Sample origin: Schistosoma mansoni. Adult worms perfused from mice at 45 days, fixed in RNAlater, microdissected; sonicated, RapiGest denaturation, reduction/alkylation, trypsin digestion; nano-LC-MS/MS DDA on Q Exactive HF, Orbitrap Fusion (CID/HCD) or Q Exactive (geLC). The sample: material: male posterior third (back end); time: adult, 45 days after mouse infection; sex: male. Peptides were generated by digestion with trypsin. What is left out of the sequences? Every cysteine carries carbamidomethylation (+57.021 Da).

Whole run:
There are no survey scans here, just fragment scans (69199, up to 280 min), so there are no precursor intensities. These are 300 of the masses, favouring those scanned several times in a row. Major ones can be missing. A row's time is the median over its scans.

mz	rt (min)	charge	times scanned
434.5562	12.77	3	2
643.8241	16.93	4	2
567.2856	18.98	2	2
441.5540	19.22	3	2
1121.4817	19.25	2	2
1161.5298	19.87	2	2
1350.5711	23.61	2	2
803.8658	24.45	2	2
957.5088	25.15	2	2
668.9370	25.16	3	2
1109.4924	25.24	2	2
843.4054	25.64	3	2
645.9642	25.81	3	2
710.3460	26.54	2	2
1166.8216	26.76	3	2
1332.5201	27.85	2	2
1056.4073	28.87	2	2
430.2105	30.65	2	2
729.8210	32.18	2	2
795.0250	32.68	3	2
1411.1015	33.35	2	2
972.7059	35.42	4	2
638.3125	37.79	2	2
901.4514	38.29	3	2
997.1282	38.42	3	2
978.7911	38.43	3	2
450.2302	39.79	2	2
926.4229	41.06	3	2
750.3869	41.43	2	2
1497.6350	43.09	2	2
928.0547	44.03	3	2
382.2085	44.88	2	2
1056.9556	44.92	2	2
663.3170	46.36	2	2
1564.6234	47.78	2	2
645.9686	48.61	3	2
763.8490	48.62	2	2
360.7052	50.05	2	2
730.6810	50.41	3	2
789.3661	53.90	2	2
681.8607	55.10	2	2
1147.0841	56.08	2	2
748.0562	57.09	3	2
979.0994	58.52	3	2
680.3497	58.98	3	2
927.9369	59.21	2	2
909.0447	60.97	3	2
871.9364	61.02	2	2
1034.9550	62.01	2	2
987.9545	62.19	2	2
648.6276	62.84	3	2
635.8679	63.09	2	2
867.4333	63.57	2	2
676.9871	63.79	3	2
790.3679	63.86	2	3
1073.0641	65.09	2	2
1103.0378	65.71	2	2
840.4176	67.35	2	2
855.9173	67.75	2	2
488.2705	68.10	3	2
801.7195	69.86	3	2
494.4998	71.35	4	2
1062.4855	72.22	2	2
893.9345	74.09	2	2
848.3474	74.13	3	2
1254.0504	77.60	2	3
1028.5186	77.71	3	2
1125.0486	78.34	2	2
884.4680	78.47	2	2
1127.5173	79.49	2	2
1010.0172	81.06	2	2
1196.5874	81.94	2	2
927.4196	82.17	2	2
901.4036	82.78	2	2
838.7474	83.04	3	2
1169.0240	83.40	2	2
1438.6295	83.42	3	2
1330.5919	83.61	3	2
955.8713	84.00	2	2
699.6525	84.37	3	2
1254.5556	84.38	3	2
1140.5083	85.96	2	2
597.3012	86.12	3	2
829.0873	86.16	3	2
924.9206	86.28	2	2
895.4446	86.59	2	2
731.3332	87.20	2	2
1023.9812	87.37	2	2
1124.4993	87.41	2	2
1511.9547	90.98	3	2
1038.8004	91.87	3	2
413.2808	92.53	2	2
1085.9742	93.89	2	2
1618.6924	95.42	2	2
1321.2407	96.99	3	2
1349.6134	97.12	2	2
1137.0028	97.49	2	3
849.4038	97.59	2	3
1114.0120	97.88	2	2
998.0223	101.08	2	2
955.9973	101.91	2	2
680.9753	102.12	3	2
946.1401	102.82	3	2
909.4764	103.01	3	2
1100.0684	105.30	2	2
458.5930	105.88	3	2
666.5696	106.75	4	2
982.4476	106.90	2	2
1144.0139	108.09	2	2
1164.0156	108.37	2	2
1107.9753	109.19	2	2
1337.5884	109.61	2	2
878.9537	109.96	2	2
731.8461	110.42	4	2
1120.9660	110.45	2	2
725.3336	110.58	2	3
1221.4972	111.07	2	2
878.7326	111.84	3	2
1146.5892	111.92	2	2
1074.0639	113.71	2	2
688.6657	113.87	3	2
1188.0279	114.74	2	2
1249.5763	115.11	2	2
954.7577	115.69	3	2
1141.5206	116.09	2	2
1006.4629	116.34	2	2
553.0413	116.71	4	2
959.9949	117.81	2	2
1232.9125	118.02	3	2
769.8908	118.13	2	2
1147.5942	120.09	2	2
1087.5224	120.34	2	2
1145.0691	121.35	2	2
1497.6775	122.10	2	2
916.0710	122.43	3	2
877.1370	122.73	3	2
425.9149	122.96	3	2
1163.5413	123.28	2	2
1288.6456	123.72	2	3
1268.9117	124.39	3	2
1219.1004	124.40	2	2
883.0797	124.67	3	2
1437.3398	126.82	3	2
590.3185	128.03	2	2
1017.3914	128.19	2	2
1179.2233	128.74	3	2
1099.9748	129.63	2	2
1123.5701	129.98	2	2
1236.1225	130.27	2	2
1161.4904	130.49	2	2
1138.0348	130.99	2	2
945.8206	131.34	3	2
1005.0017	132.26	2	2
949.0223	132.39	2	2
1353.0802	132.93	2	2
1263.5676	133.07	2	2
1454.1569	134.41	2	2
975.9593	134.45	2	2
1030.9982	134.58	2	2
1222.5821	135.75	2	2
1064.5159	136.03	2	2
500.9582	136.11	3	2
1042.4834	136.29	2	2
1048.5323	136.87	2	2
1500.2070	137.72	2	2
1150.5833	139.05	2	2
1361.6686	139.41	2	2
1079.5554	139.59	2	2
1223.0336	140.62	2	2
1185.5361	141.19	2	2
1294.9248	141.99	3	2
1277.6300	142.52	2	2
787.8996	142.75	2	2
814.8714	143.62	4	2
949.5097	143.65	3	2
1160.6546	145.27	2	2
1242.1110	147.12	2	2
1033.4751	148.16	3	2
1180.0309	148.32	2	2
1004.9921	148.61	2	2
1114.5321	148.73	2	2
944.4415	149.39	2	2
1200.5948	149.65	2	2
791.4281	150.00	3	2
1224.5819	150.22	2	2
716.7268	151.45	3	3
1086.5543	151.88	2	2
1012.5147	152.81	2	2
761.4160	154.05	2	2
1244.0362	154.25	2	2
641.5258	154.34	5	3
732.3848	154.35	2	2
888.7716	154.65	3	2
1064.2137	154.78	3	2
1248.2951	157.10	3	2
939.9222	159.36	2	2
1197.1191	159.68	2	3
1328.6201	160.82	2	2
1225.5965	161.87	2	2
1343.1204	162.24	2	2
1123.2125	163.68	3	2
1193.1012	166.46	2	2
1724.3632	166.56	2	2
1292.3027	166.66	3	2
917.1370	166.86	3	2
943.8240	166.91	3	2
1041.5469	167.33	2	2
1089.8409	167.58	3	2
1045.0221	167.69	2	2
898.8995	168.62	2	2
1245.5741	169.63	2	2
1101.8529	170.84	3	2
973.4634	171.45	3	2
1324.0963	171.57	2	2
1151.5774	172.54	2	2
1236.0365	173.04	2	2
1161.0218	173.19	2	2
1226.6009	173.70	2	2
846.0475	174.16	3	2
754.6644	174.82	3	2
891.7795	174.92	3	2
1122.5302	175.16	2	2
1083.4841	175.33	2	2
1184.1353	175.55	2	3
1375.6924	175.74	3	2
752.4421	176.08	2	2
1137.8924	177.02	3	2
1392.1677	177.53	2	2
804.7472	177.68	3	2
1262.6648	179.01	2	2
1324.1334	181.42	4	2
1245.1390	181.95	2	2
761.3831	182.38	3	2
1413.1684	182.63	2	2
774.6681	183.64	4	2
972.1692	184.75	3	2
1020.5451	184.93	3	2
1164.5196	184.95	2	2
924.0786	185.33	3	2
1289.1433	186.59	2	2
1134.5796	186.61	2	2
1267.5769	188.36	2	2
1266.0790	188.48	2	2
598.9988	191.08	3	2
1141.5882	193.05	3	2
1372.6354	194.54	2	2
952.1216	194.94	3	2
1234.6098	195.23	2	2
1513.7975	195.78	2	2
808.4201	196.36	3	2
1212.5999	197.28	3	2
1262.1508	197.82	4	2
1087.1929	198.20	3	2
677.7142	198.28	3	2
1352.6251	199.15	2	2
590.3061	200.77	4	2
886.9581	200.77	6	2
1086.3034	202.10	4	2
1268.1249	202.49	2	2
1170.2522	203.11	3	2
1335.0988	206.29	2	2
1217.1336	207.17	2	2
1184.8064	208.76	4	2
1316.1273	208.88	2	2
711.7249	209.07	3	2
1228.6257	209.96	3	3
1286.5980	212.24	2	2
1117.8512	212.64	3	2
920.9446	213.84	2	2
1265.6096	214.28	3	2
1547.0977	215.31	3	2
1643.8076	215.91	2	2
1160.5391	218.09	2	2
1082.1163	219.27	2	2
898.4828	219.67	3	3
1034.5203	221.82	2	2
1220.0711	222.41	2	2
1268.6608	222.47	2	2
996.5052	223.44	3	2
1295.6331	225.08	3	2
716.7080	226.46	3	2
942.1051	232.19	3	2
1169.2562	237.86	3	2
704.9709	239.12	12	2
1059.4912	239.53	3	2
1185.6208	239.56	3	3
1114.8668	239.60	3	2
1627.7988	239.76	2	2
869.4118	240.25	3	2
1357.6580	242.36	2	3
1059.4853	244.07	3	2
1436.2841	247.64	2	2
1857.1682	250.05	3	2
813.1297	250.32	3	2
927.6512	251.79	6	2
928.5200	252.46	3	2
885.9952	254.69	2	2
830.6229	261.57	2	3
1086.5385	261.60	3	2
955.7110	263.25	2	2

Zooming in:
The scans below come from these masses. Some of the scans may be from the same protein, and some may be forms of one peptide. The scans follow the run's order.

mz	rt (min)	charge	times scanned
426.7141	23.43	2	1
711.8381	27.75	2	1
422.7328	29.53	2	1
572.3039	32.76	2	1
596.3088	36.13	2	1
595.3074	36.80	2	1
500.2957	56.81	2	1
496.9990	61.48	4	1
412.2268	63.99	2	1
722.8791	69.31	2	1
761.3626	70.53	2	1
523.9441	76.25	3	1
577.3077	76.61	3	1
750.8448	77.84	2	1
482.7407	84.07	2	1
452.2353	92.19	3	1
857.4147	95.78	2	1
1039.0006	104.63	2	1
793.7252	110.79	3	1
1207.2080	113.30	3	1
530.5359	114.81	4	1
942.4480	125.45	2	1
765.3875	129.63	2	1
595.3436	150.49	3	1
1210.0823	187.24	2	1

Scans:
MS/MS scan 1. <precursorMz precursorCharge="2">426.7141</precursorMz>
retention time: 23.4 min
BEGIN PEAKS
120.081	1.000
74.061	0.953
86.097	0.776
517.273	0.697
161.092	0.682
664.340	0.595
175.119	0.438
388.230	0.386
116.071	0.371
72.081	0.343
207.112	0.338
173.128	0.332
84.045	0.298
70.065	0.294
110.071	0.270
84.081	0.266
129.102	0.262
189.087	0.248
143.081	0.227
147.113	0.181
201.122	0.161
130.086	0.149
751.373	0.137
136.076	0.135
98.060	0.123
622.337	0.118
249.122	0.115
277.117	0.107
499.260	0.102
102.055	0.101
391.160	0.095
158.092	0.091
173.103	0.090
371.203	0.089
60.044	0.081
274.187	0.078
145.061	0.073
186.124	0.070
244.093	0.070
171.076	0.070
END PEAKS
Candidate: TSFENVR (prob. 0.99)
Ions assigned: y1 175.119, y2 274.187, y3 388.230, y4 517.273, y5 664.340, y6 751.373, b2 189.087, y1-NH3 158.092, y3-NH3 371.203, y4-H2O 499.260, b2-H2O 171.076, a1 74.061, a2 161.092, internal-EN 244.093, internal-FE-CO 249.122, internal-FE 277.117, internal-FEN 391.160, immonium S 60.044, immonium V 72.081, immonium E-H2O 84.045, immonium E 102.055, immonium F 120.081

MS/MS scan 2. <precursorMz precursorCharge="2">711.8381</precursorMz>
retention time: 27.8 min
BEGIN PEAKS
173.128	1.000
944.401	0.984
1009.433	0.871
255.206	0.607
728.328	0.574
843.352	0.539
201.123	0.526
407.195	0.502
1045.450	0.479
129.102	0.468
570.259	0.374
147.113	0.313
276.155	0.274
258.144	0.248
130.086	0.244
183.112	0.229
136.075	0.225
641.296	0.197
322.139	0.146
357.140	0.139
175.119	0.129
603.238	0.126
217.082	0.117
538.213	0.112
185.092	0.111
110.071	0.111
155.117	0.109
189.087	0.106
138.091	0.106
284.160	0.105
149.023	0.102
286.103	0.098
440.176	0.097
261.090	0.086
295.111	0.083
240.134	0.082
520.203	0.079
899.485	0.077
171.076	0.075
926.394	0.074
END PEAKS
Candidate: STISNDNITDSQK (prob. 0.60)
Ions assigned: y1 147.113, b2 189.087, y1-H2O 129.102, y1-NH3 130.086, y2-NH3 258.144, b2-H2O 171.076, b3-H2O 284.160

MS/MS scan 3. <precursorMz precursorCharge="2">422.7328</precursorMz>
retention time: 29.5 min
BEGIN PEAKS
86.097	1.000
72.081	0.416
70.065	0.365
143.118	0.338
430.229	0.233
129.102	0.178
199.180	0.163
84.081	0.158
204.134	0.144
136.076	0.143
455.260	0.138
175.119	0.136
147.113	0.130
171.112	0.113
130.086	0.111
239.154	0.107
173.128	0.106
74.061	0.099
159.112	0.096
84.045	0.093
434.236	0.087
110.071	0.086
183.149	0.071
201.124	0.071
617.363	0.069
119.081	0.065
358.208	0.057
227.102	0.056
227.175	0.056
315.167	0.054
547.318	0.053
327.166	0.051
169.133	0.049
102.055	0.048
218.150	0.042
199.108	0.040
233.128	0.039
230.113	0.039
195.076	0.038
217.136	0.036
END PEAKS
Candidate: AVLMPEGK (prob. 0.99)
Ions assigned: y1 147.113, y2 204.134, y4 430.229, b2 171.112, y1-H2O 129.102, y1-NH3 130.086, y3-H2O 315.167, a2 143.118, internal-PE-CO 199.108, internal-PE 227.102, immonium P 70.065, immonium V 72.081, immonium E-H2O 84.045, immonium K-NH3 84.081, immonium L/I 86.097, immonium E 102.055

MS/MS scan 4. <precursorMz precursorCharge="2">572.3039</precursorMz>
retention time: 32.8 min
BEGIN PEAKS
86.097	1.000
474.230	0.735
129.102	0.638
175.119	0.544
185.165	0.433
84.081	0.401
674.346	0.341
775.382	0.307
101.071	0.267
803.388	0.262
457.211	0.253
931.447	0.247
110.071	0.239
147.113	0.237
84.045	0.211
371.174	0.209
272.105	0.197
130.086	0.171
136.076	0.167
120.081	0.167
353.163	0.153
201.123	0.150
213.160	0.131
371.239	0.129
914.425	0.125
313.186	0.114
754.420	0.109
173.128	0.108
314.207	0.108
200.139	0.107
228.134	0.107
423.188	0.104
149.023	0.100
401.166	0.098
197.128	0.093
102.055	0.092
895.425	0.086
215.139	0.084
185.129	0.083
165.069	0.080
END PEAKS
Candidate: LVQETVPSDR (prob. 0.99)
Ions assigned: y1 175.119, y4 474.230, y6 674.346, y7 803.388, y8 931.447, b2 213.160, y8-NH3 914.425, a2 185.165, internal-TV-CO 173.128, internal-VP 197.128, internal-VQ-CO 200.139, internal-TV 201.123, internal-VQ 228.134, immonium E-H2O 84.045, immonium L/I 86.097, immonium Q 101.071, immonium E 102.055

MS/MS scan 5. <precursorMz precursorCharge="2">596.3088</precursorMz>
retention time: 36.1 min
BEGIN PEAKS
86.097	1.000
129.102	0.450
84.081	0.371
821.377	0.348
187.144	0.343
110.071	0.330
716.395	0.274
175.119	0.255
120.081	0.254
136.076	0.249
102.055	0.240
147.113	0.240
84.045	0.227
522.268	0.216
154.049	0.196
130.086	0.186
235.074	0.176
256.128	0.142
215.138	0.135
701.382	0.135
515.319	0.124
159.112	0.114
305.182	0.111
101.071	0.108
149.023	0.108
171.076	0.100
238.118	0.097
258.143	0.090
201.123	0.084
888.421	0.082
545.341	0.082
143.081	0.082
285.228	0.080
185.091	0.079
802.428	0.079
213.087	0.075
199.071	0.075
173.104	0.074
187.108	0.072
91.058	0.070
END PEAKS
Candidate: SM[+15.9949]AGLPSGSIQK (prob. 0.90)
Ions assigned: y1 147.113, y7 716.395, b2 235.074, y1-H2O 129.102, y1-NH3 130.086, y2-NH3 258.143, b2-CH4SO 171.076, immonium Q-NH3 84.045, immonium K-NH3 84.081, immonium L/I 86.097, immonium Q 101.071

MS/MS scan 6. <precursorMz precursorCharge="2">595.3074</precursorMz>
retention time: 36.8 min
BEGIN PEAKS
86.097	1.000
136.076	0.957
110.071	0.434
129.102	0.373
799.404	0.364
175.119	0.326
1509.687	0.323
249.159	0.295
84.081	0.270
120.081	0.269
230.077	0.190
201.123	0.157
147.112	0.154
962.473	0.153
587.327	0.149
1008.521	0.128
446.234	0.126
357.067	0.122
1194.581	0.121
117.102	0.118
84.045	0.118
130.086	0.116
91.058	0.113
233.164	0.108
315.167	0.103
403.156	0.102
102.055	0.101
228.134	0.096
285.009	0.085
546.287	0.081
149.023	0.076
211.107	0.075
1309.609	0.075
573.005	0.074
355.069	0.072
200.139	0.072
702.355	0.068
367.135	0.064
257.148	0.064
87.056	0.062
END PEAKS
Candidate: VQSSELGDNLK (prob. 0.90)
Ions assigned: y1 147.112, y5 546.287, y9 962.473, b2 228.134, b3 315.167, y1-H2O 129.102, y1-NH3 130.086, b2-NH3 211.107, a2 200.139, immonium E-H2O 84.045, immonium K-NH3 84.081, immonium L/I 86.097, immonium N 87.056, immonium E 102.055
Probably co-isolated: YIAEDADRKYDEAAR, 3+, precursor 595.95. Ions: y1 175.119, y4 446.234, y8 1008.521, y10 1194.581, y11 1309.609, y13 1509.687

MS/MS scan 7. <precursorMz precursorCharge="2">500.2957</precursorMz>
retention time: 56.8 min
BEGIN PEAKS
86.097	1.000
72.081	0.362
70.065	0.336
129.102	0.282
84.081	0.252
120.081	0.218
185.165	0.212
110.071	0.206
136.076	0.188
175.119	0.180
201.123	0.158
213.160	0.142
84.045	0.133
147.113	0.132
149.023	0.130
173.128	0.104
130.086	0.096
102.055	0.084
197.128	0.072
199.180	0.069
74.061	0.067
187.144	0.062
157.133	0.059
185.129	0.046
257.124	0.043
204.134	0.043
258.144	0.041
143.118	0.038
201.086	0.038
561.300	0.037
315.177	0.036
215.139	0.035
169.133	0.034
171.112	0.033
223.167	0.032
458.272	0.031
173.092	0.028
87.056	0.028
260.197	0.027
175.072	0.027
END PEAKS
Candidate: IVVVGDGGVGK (prob. 0.90)
Ions assigned: y1 147.113, y2 204.134, b2 213.160, y1-H2O 129.102, y1-NH3 130.086, a2 185.165, immonium V 72.081, immonium K-NH3 84.081, immonium L/I 86.097

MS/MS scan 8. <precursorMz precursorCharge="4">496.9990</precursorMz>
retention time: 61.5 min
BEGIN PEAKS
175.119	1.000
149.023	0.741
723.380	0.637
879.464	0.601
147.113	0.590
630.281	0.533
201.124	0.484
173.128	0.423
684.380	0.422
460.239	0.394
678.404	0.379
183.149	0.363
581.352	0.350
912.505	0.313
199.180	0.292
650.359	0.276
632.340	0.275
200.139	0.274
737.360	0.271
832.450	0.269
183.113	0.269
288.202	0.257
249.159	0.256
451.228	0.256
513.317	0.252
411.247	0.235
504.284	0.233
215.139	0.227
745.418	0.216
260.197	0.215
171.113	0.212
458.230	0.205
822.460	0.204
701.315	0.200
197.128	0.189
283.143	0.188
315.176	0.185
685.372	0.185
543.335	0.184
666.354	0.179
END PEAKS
Candidate: no reliable match

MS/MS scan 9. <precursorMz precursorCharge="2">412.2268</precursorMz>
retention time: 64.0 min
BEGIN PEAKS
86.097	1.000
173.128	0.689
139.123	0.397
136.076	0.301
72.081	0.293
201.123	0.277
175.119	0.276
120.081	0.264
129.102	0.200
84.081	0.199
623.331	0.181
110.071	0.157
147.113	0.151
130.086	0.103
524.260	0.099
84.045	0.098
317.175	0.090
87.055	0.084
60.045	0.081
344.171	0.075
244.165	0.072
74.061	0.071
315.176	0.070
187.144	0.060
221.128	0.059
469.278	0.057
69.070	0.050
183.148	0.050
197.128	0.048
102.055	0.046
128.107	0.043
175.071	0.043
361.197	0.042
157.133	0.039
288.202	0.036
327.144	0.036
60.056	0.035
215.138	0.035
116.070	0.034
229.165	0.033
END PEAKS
Candidate: not identified

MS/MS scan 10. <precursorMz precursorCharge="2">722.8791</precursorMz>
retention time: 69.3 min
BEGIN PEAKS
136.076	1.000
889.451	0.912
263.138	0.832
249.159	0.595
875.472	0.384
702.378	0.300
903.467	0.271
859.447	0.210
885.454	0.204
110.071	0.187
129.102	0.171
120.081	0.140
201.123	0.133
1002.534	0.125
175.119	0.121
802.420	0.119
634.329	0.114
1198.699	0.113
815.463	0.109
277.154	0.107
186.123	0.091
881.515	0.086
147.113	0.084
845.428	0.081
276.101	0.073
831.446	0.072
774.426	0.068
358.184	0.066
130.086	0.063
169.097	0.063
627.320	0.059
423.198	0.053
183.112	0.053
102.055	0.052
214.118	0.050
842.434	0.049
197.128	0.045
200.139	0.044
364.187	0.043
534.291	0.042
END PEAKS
Candidate: NVFIEATGTDLHK (prob. 0.70)
Ions assigned: y1 147.113, y8 842.434, b2 214.118, y1-H2O 129.102, y1-NH3 130.086, a2 186.123, immonium E 102.055, immonium H 110.071, immonium F 120.081

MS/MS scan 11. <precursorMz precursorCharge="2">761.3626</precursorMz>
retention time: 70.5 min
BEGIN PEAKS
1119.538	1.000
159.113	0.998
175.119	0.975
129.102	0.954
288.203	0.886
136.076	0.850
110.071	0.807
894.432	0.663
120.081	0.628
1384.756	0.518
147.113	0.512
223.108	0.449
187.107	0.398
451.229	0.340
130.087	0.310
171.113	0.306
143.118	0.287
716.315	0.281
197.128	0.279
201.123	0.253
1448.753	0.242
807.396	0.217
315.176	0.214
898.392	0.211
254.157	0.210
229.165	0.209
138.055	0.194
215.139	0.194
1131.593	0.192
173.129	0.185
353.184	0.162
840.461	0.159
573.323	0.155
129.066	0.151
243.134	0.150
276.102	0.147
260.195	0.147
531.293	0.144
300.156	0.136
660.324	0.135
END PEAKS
Candidate: SVTDPQSFEEVQR (prob. 0.99)
Ions assigned: y1 175.119, y4 531.293, y5 660.324, y6 807.396, y7 894.432, y9 1119.538, b2 187.107, a2 159.113, immonium F 120.081

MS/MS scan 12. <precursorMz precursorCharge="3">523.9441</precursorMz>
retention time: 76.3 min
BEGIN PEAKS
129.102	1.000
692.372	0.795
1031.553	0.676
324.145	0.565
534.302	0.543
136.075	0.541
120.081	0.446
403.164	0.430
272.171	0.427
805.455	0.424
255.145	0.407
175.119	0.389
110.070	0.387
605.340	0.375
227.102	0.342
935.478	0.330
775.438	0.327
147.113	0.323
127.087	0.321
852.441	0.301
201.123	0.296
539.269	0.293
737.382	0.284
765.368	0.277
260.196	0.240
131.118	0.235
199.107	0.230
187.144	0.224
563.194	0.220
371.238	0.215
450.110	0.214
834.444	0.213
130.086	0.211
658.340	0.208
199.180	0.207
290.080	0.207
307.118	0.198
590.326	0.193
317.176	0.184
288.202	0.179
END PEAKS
Candidate: SKWHPEISAYVPR (prob. 0.98)
Ions assigned: y1 175.119, y2 272.171, y3 371.238, y4 534.302, y5 605.340, y6 692.372, y7 805.455, y9 1031.553, b4 539.269, b6 765.368, y2-NH3 255.145, b2-NH3 199.107, internal-IS 201.123, internal-PE 227.102, internal-WH 324.145, immonium H 110.070, immonium Y 136.075

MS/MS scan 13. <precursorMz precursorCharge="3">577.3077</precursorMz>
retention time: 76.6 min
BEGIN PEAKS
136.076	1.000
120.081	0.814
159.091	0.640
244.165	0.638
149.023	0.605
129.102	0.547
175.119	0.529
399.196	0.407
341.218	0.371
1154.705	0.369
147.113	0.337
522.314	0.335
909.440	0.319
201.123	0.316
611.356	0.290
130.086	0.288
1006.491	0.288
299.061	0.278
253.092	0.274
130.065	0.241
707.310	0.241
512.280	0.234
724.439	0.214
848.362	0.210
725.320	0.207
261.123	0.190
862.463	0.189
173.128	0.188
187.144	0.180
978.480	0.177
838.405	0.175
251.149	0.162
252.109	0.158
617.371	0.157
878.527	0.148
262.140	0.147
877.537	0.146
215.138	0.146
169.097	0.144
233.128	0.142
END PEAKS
Candidate: HNKPDDLWIVIHDK (prob. 0.99)
Ions assigned: y1 147.113, y2 262.140, y3 399.196, y4 512.280, y5 611.356, y6 724.439, b2 252.109, b6 707.310, b8 1006.491, y1-H2O 129.102, y1-NH3 130.086, a8 978.480, immonium W 159.091

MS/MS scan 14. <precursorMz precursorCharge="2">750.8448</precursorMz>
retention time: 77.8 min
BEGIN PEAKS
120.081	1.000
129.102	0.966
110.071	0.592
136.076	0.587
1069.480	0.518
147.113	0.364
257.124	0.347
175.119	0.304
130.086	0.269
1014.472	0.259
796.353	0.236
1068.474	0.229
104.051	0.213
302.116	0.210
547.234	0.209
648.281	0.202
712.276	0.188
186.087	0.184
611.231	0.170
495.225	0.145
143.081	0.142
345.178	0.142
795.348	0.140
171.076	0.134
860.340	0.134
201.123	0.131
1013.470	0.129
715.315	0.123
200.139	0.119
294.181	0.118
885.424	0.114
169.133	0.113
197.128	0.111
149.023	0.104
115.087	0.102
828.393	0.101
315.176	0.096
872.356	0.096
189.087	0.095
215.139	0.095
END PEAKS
Candidate: STMLPVTYSEGCR (prob. 0.90)
Ions assigned: y1 175.119, y7 872.356, y9 1068.474, b2 189.087, y11-NH3++ 648.281, b2-H2O 171.076, b3-H2O 302.116, immonium M 104.051, immonium Y 136.076

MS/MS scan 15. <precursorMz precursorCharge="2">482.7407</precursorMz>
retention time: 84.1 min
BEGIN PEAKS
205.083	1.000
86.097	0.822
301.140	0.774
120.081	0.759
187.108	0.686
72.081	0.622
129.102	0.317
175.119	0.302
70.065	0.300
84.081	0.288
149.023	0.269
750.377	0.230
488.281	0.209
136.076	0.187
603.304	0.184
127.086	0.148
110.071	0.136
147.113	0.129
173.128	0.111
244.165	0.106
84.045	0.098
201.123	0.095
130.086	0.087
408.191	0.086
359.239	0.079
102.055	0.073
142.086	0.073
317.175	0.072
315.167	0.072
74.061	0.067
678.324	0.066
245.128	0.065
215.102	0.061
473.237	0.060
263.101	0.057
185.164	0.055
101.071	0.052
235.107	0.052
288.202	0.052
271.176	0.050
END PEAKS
Candidate: DVFDEAIR (prob. 0.99)
Ions assigned: y1 175.119, y2 288.202, y3 359.239, y4 488.281, y5 603.304, y6 750.377, b2 215.102, y2-NH3 271.176, a2 187.108, internal-FD-CO 235.107, internal-FD 263.101, immonium V 72.081, immonium E-H2O 84.045, immonium L/I 86.097, immonium E 102.055, immonium F 120.081

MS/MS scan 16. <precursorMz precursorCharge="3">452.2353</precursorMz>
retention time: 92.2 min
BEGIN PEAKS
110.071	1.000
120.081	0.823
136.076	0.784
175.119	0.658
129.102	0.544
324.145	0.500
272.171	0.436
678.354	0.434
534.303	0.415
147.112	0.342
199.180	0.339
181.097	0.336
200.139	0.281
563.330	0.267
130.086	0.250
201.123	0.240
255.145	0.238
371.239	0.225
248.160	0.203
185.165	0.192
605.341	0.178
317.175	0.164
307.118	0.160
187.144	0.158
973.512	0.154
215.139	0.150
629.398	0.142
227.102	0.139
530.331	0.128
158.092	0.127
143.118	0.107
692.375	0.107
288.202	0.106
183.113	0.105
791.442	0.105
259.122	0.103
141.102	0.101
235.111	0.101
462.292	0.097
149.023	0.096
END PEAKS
Relative to scan 12, this peptide measures about 215.13 Da lighter. Shared peaks include scan 12's y1, y2, y3, y4, y5 and y6. Shifted by that mass: scan 12's b4 to 324.145 (b2 here).
Candidate: WHPEISAYVPR (prob. 0.99)
Ions assigned: y1 175.119, y2 272.171, y3 371.239, y4 534.303, y5 605.341, y6 692.375, b2 324.145, y1-NH3 158.092, y2-NH3 255.145, internal-IS-H2O 183.113, internal-IS 201.123, internal-PE 227.102, immonium H 110.071, immonium Y 136.076

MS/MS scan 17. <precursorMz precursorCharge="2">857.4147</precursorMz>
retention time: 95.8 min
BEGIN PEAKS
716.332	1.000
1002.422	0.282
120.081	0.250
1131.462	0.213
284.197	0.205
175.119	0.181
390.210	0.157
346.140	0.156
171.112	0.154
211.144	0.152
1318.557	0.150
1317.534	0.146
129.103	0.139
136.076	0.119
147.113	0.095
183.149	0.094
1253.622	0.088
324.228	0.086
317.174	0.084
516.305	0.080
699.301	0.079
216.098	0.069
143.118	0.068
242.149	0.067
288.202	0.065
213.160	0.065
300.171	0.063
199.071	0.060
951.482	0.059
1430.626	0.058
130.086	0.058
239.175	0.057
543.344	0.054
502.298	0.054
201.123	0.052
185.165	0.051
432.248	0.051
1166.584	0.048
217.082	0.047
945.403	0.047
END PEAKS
Candidate: VAILWEGNDPNDTNR (prob. 0.99)
Ions assigned: y1 175.119, y3 390.210, y6 716.332, y8 945.403, y9 1002.422, y10 1131.462, y11 1317.534, y12 1430.626, b2 171.112, b3 284.197, y6-NH3 699.301, a2 143.118, internal-DT-H2O 199.071, internal-TN 216.098, internal-DT 217.082, internal-LW 300.171

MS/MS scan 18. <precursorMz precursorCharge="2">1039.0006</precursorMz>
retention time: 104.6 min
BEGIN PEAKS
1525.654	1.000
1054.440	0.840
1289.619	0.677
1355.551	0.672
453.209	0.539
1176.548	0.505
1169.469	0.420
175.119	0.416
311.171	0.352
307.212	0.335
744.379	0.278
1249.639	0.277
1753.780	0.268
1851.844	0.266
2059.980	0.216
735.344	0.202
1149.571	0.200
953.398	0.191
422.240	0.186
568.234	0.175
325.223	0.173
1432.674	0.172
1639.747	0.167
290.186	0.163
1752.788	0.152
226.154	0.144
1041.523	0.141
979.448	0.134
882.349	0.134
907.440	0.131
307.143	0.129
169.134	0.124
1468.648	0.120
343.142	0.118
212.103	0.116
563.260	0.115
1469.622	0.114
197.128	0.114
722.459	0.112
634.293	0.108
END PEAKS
Candidate: KPVNLGLWDTAGQEDYDR (prob. 0.98)
Ions assigned: y1 175.119, y3 453.209, y4 568.234, y7 882.349, y8 953.398, y9 1054.440, y10 1169.469, y11 1355.551, y12 1468.648, y13 1525.654, y15 1752.788, y16 1851.844, b2 226.154, b3 325.223, b7 722.459, b3-H2O 307.212, b4-NH3 422.240, internal-PV-CO 169.134, internal-PV 197.128, internal-PVN 311.171, y15 isotope 1753.780

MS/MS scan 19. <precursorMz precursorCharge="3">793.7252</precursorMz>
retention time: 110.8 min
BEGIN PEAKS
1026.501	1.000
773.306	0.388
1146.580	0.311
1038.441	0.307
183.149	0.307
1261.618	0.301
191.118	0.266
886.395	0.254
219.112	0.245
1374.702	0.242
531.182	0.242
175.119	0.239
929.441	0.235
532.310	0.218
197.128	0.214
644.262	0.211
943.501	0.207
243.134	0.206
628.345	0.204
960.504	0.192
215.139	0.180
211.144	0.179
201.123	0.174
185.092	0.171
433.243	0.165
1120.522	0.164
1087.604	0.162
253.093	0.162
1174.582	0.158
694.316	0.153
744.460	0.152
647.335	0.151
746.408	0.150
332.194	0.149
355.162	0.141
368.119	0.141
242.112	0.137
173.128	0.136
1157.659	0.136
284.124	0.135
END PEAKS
Candidate: HDDYIELKPIEPPQENQWK (prob. 0.90)
Ions assigned: y7 929.441, y8 1026.501, b2 253.093, b3 368.119, b4 531.182, b5 644.262, b6 773.306, b7 886.395, internal-PQE 355.162, internal-PPQENQ 694.316

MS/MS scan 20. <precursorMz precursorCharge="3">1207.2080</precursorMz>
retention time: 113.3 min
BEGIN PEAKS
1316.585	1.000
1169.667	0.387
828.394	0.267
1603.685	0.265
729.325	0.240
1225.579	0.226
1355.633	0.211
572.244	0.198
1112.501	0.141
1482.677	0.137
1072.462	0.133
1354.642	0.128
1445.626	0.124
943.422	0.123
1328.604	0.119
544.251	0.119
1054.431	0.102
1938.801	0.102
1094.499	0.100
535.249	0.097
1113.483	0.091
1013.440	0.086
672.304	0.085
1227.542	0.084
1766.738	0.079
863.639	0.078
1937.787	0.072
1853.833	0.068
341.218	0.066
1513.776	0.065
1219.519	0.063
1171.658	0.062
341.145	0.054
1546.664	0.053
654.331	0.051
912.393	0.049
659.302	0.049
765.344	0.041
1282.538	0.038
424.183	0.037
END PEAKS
Candidate: FASEHPGGETVLEQQAGDYGTEPFEDVGHSSDAR (prob. 0.90)
Ions assigned: y5 535.249, y6 672.304, y7 729.325, y8 828.394, y9 943.422, y10 1072.462, y11 1219.519, y12 1316.585, y13 1445.626, y14 1546.664, y15 1603.685, y16 1766.738, y18 1938.801, b5 572.244, b9 912.393, b10 1013.440, b11 1112.501, b12 1225.579, b13 1354.642, b14 1482.677, b18 1853.833, b8-H2O 765.344, b11-H2O 1094.499, a5 544.251, internal-PGGE 341.145

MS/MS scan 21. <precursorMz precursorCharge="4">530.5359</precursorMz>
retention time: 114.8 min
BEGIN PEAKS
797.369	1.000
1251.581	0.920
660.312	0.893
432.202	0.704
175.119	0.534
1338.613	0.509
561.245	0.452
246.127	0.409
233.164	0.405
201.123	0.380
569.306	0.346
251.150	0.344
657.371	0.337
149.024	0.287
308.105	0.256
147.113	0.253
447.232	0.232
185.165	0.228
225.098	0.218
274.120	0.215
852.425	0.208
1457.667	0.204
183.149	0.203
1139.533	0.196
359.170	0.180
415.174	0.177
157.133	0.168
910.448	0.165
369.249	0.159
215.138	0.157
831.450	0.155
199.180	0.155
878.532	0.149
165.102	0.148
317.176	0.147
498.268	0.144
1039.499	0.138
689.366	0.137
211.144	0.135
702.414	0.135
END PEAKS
Candidate: IGKPFNPLLGETYELHYK (prob. 0.90)
Ions assigned: y1 147.113, y3 447.232, y5 689.366, y6 852.425, y9 1139.533, b6 657.371

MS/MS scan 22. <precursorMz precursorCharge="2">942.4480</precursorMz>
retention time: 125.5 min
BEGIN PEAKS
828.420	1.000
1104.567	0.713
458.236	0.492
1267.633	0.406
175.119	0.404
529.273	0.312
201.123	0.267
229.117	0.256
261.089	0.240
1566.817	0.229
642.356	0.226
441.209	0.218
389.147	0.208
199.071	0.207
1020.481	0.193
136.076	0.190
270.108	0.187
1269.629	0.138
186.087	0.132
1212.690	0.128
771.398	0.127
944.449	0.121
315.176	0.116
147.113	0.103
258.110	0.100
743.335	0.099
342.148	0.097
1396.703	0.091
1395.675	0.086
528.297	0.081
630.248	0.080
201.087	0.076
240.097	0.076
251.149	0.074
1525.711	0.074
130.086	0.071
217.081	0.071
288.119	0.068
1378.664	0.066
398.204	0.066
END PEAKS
Candidate: EVMEQYYIGEIAPADR (prob. 0.99)
Ions assigned: y1 175.119, y4 458.236, y5 529.273, y6 642.356, y7 771.398, y8 828.420, y10 1104.567, y11 1267.633, b2 229.117, y4-NH3 441.209, y12-NH3 1378.664, b3-H2O 342.148, a2 201.123, internal-EQ-H2O 240.097, internal-EQ 258.110, internal-ME 261.089, internal-MEQ 389.147, immonium Y 136.076

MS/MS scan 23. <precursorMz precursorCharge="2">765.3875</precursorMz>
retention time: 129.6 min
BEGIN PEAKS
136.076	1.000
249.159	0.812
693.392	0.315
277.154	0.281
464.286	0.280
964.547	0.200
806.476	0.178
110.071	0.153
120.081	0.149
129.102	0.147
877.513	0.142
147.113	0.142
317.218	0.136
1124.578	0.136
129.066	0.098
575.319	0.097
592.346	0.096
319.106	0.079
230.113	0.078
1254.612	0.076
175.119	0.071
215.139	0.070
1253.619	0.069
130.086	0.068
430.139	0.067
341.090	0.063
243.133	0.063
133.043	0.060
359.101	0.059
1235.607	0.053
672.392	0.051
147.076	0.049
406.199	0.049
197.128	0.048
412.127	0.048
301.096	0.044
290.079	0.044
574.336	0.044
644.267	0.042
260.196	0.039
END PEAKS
Candidate: YLECSALTQFGLK (prob. 0.99)
Ions assigned: y1 147.113, y2 260.196, y3 317.218, y4 464.286, y5 592.346, y6 693.392, y7 806.476, y8 877.513, y9 964.547, y10 1124.578, y11 1253.619, b2 277.154, b3 406.199, y1-H2O 129.102, y1-NH3 130.086, y5-NH3 575.319, y11-H2O 1235.607, a2 249.159, internal-LT-H2O 197.128, internal-LT 215.139, internal-TQ 230.113, internal-LE 243.133, internal-EC 290.079, internal-CSA-H2O 301.096, internal-CSA 319.106, immonium F 120.081, immonium C(cam) 133.043, immonium Y 136.076, y11 isotope 1254.612

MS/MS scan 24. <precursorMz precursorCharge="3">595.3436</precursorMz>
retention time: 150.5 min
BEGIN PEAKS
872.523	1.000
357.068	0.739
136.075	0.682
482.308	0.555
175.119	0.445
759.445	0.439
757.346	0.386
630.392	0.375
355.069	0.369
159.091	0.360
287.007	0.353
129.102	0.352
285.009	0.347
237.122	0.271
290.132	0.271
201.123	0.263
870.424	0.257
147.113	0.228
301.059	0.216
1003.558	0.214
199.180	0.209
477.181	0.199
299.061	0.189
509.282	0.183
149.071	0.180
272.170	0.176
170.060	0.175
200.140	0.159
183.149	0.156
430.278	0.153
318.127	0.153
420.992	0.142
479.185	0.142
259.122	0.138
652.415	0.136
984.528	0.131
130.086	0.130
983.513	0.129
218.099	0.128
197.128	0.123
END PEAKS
Candidate: AGIRDEDLLFAVPIPR isolated at M+2 (prob. 0.90)
Ions assigned: y1 175.119, y2 272.170, y4 482.308, y6 652.415, b7 757.346, b8 870.424, b9 983.513

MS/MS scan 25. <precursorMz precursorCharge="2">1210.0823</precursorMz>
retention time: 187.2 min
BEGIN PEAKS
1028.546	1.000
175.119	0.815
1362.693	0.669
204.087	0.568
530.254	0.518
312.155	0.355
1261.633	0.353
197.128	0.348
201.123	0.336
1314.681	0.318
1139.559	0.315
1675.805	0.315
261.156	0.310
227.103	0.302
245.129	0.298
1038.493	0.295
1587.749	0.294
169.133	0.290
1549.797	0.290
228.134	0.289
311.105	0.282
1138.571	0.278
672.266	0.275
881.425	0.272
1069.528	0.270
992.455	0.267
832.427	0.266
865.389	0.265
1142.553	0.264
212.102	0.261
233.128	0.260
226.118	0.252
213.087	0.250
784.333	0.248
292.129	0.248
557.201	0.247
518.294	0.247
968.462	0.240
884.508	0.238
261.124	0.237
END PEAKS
Candidate: M[+15.9949]YAGYPYPFGLDPVWQLSGNK (prob. 0.50)
Ions assigned: y2 261.156, y5 518.294, y7 832.427, y9 1028.546, b2 311.105

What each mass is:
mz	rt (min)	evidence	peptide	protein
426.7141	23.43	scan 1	TSFENVR	Putative rac gtpase (G4VMJ9)
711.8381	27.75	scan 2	STISNDNITDSQK (uncertain)	Oxysterol-binding protein (A0A3Q0KP38), if the peptide is right
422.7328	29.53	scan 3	AVLMPEGK	Putative rac gtpase (G4VMJ9)
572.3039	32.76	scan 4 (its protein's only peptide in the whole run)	LVQETVPSDR	SULT-OR (rests on one peptide)
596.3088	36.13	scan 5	SM[+15.9949]AGLPSGSIQK	SUMO-activating enzyme subunit 1 (G4VBY2)
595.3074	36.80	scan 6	VQSSELGDNLK	SUMO-activating enzyme subunit 1 (G4VBY2)
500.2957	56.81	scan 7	IVVVGDGGVGK	Putative gtp-binding protein rit (G4VFF2)
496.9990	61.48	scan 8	unknown	-
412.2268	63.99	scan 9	unknown	-
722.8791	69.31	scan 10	NVFIEATGTDLHK (uncertain)	Phenylalanine--tRNA ligase beta subunit (A0A3Q0KJB0), if the peptide is right
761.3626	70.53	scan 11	SVTDPQSFEEVQR	Putative gtp-binding protein rit (G4VFF2)
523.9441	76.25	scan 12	SKWHPEISAYVPR	a variant or close relative of Putative rac gtpase (G4VMJ9)
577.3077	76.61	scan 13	HNKPDDLWIVIHDK	Large ribosomal subunit protein mL37 (A0A5K4F7G6)
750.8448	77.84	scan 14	STMLPVTYSEGCR	Putative rac gtpase (G4VMJ9)
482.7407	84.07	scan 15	DVFDEAIR	Putative rac gtpase (G4VMJ9)
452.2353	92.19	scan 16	WHPEISAYVPR	a variant or close relative of Putative rac gtpase (G4VMJ9)
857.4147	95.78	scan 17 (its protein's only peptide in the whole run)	VAILWEGNDPNDTNR	acetate--CoA ligase (G4VI74) (rests on one peptide)
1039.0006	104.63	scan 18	KPVNLGLWDTAGQEDYDR	Putative rac gtpase (G4VMJ9)
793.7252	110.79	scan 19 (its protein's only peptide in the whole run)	HDDYIELKPIEPPQENQWK	Rab6, putative (G4LXF1) (rests on one peptide)
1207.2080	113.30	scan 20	FASEHPGGETVLEQQAGDYGTEPFEDVGHSSDAR	Large ribosomal subunit protein mL37 (A0A5K4F7G6)
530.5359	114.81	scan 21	IGKPFNPLLGETYELHYK	Oxysterol-binding protein (A0A3Q0KP38)
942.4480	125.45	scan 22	EVMEQYYIGEIAPADR	Large ribosomal subunit protein mL37 (A0A5K4F7G6)
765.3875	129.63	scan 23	YLECSALTQFGLK	Putative rac gtpase (G4VMJ9)
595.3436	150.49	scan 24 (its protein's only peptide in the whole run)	AGIRDEDLLFAVPIPR isolated at M+2	Asp_protease domain-containing protein (A0A3Q0KGW5) (rests on one peptide)
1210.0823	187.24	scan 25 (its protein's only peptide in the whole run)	M[+15.9949]YAGYPYPFGLDPVWQLSGNK (uncertain)	V-type proton ATPase subunit a (A0A3Q0KEU1), if the peptide is right (rests on one peptide)

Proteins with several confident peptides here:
- Scans 1, 3, 12, 14, 15, 16, 18 and 23: 8 peptides of Putative rac gtpase (G4VMJ9) or of its close relatives.
- Scans 5 and 6: 2 peptides of SUMO-activating enzyme subunit 1 (G4VBY2). These scans cover residues 108-118 and 191-202 of its 352 residues.
- Scans 7 and 11: 2 peptides of Putative gtp-binding protein rit (G4VFF2). These scans cover residues 18-28 and 95-107 of its 199 residues.
- Scans 13, 20 and 22: 3 peptides of Large ribosomal subunit protein mL37 (A0A5K4F7G6). These scans cover residues 16-29 and 36-85 of its 629 residues.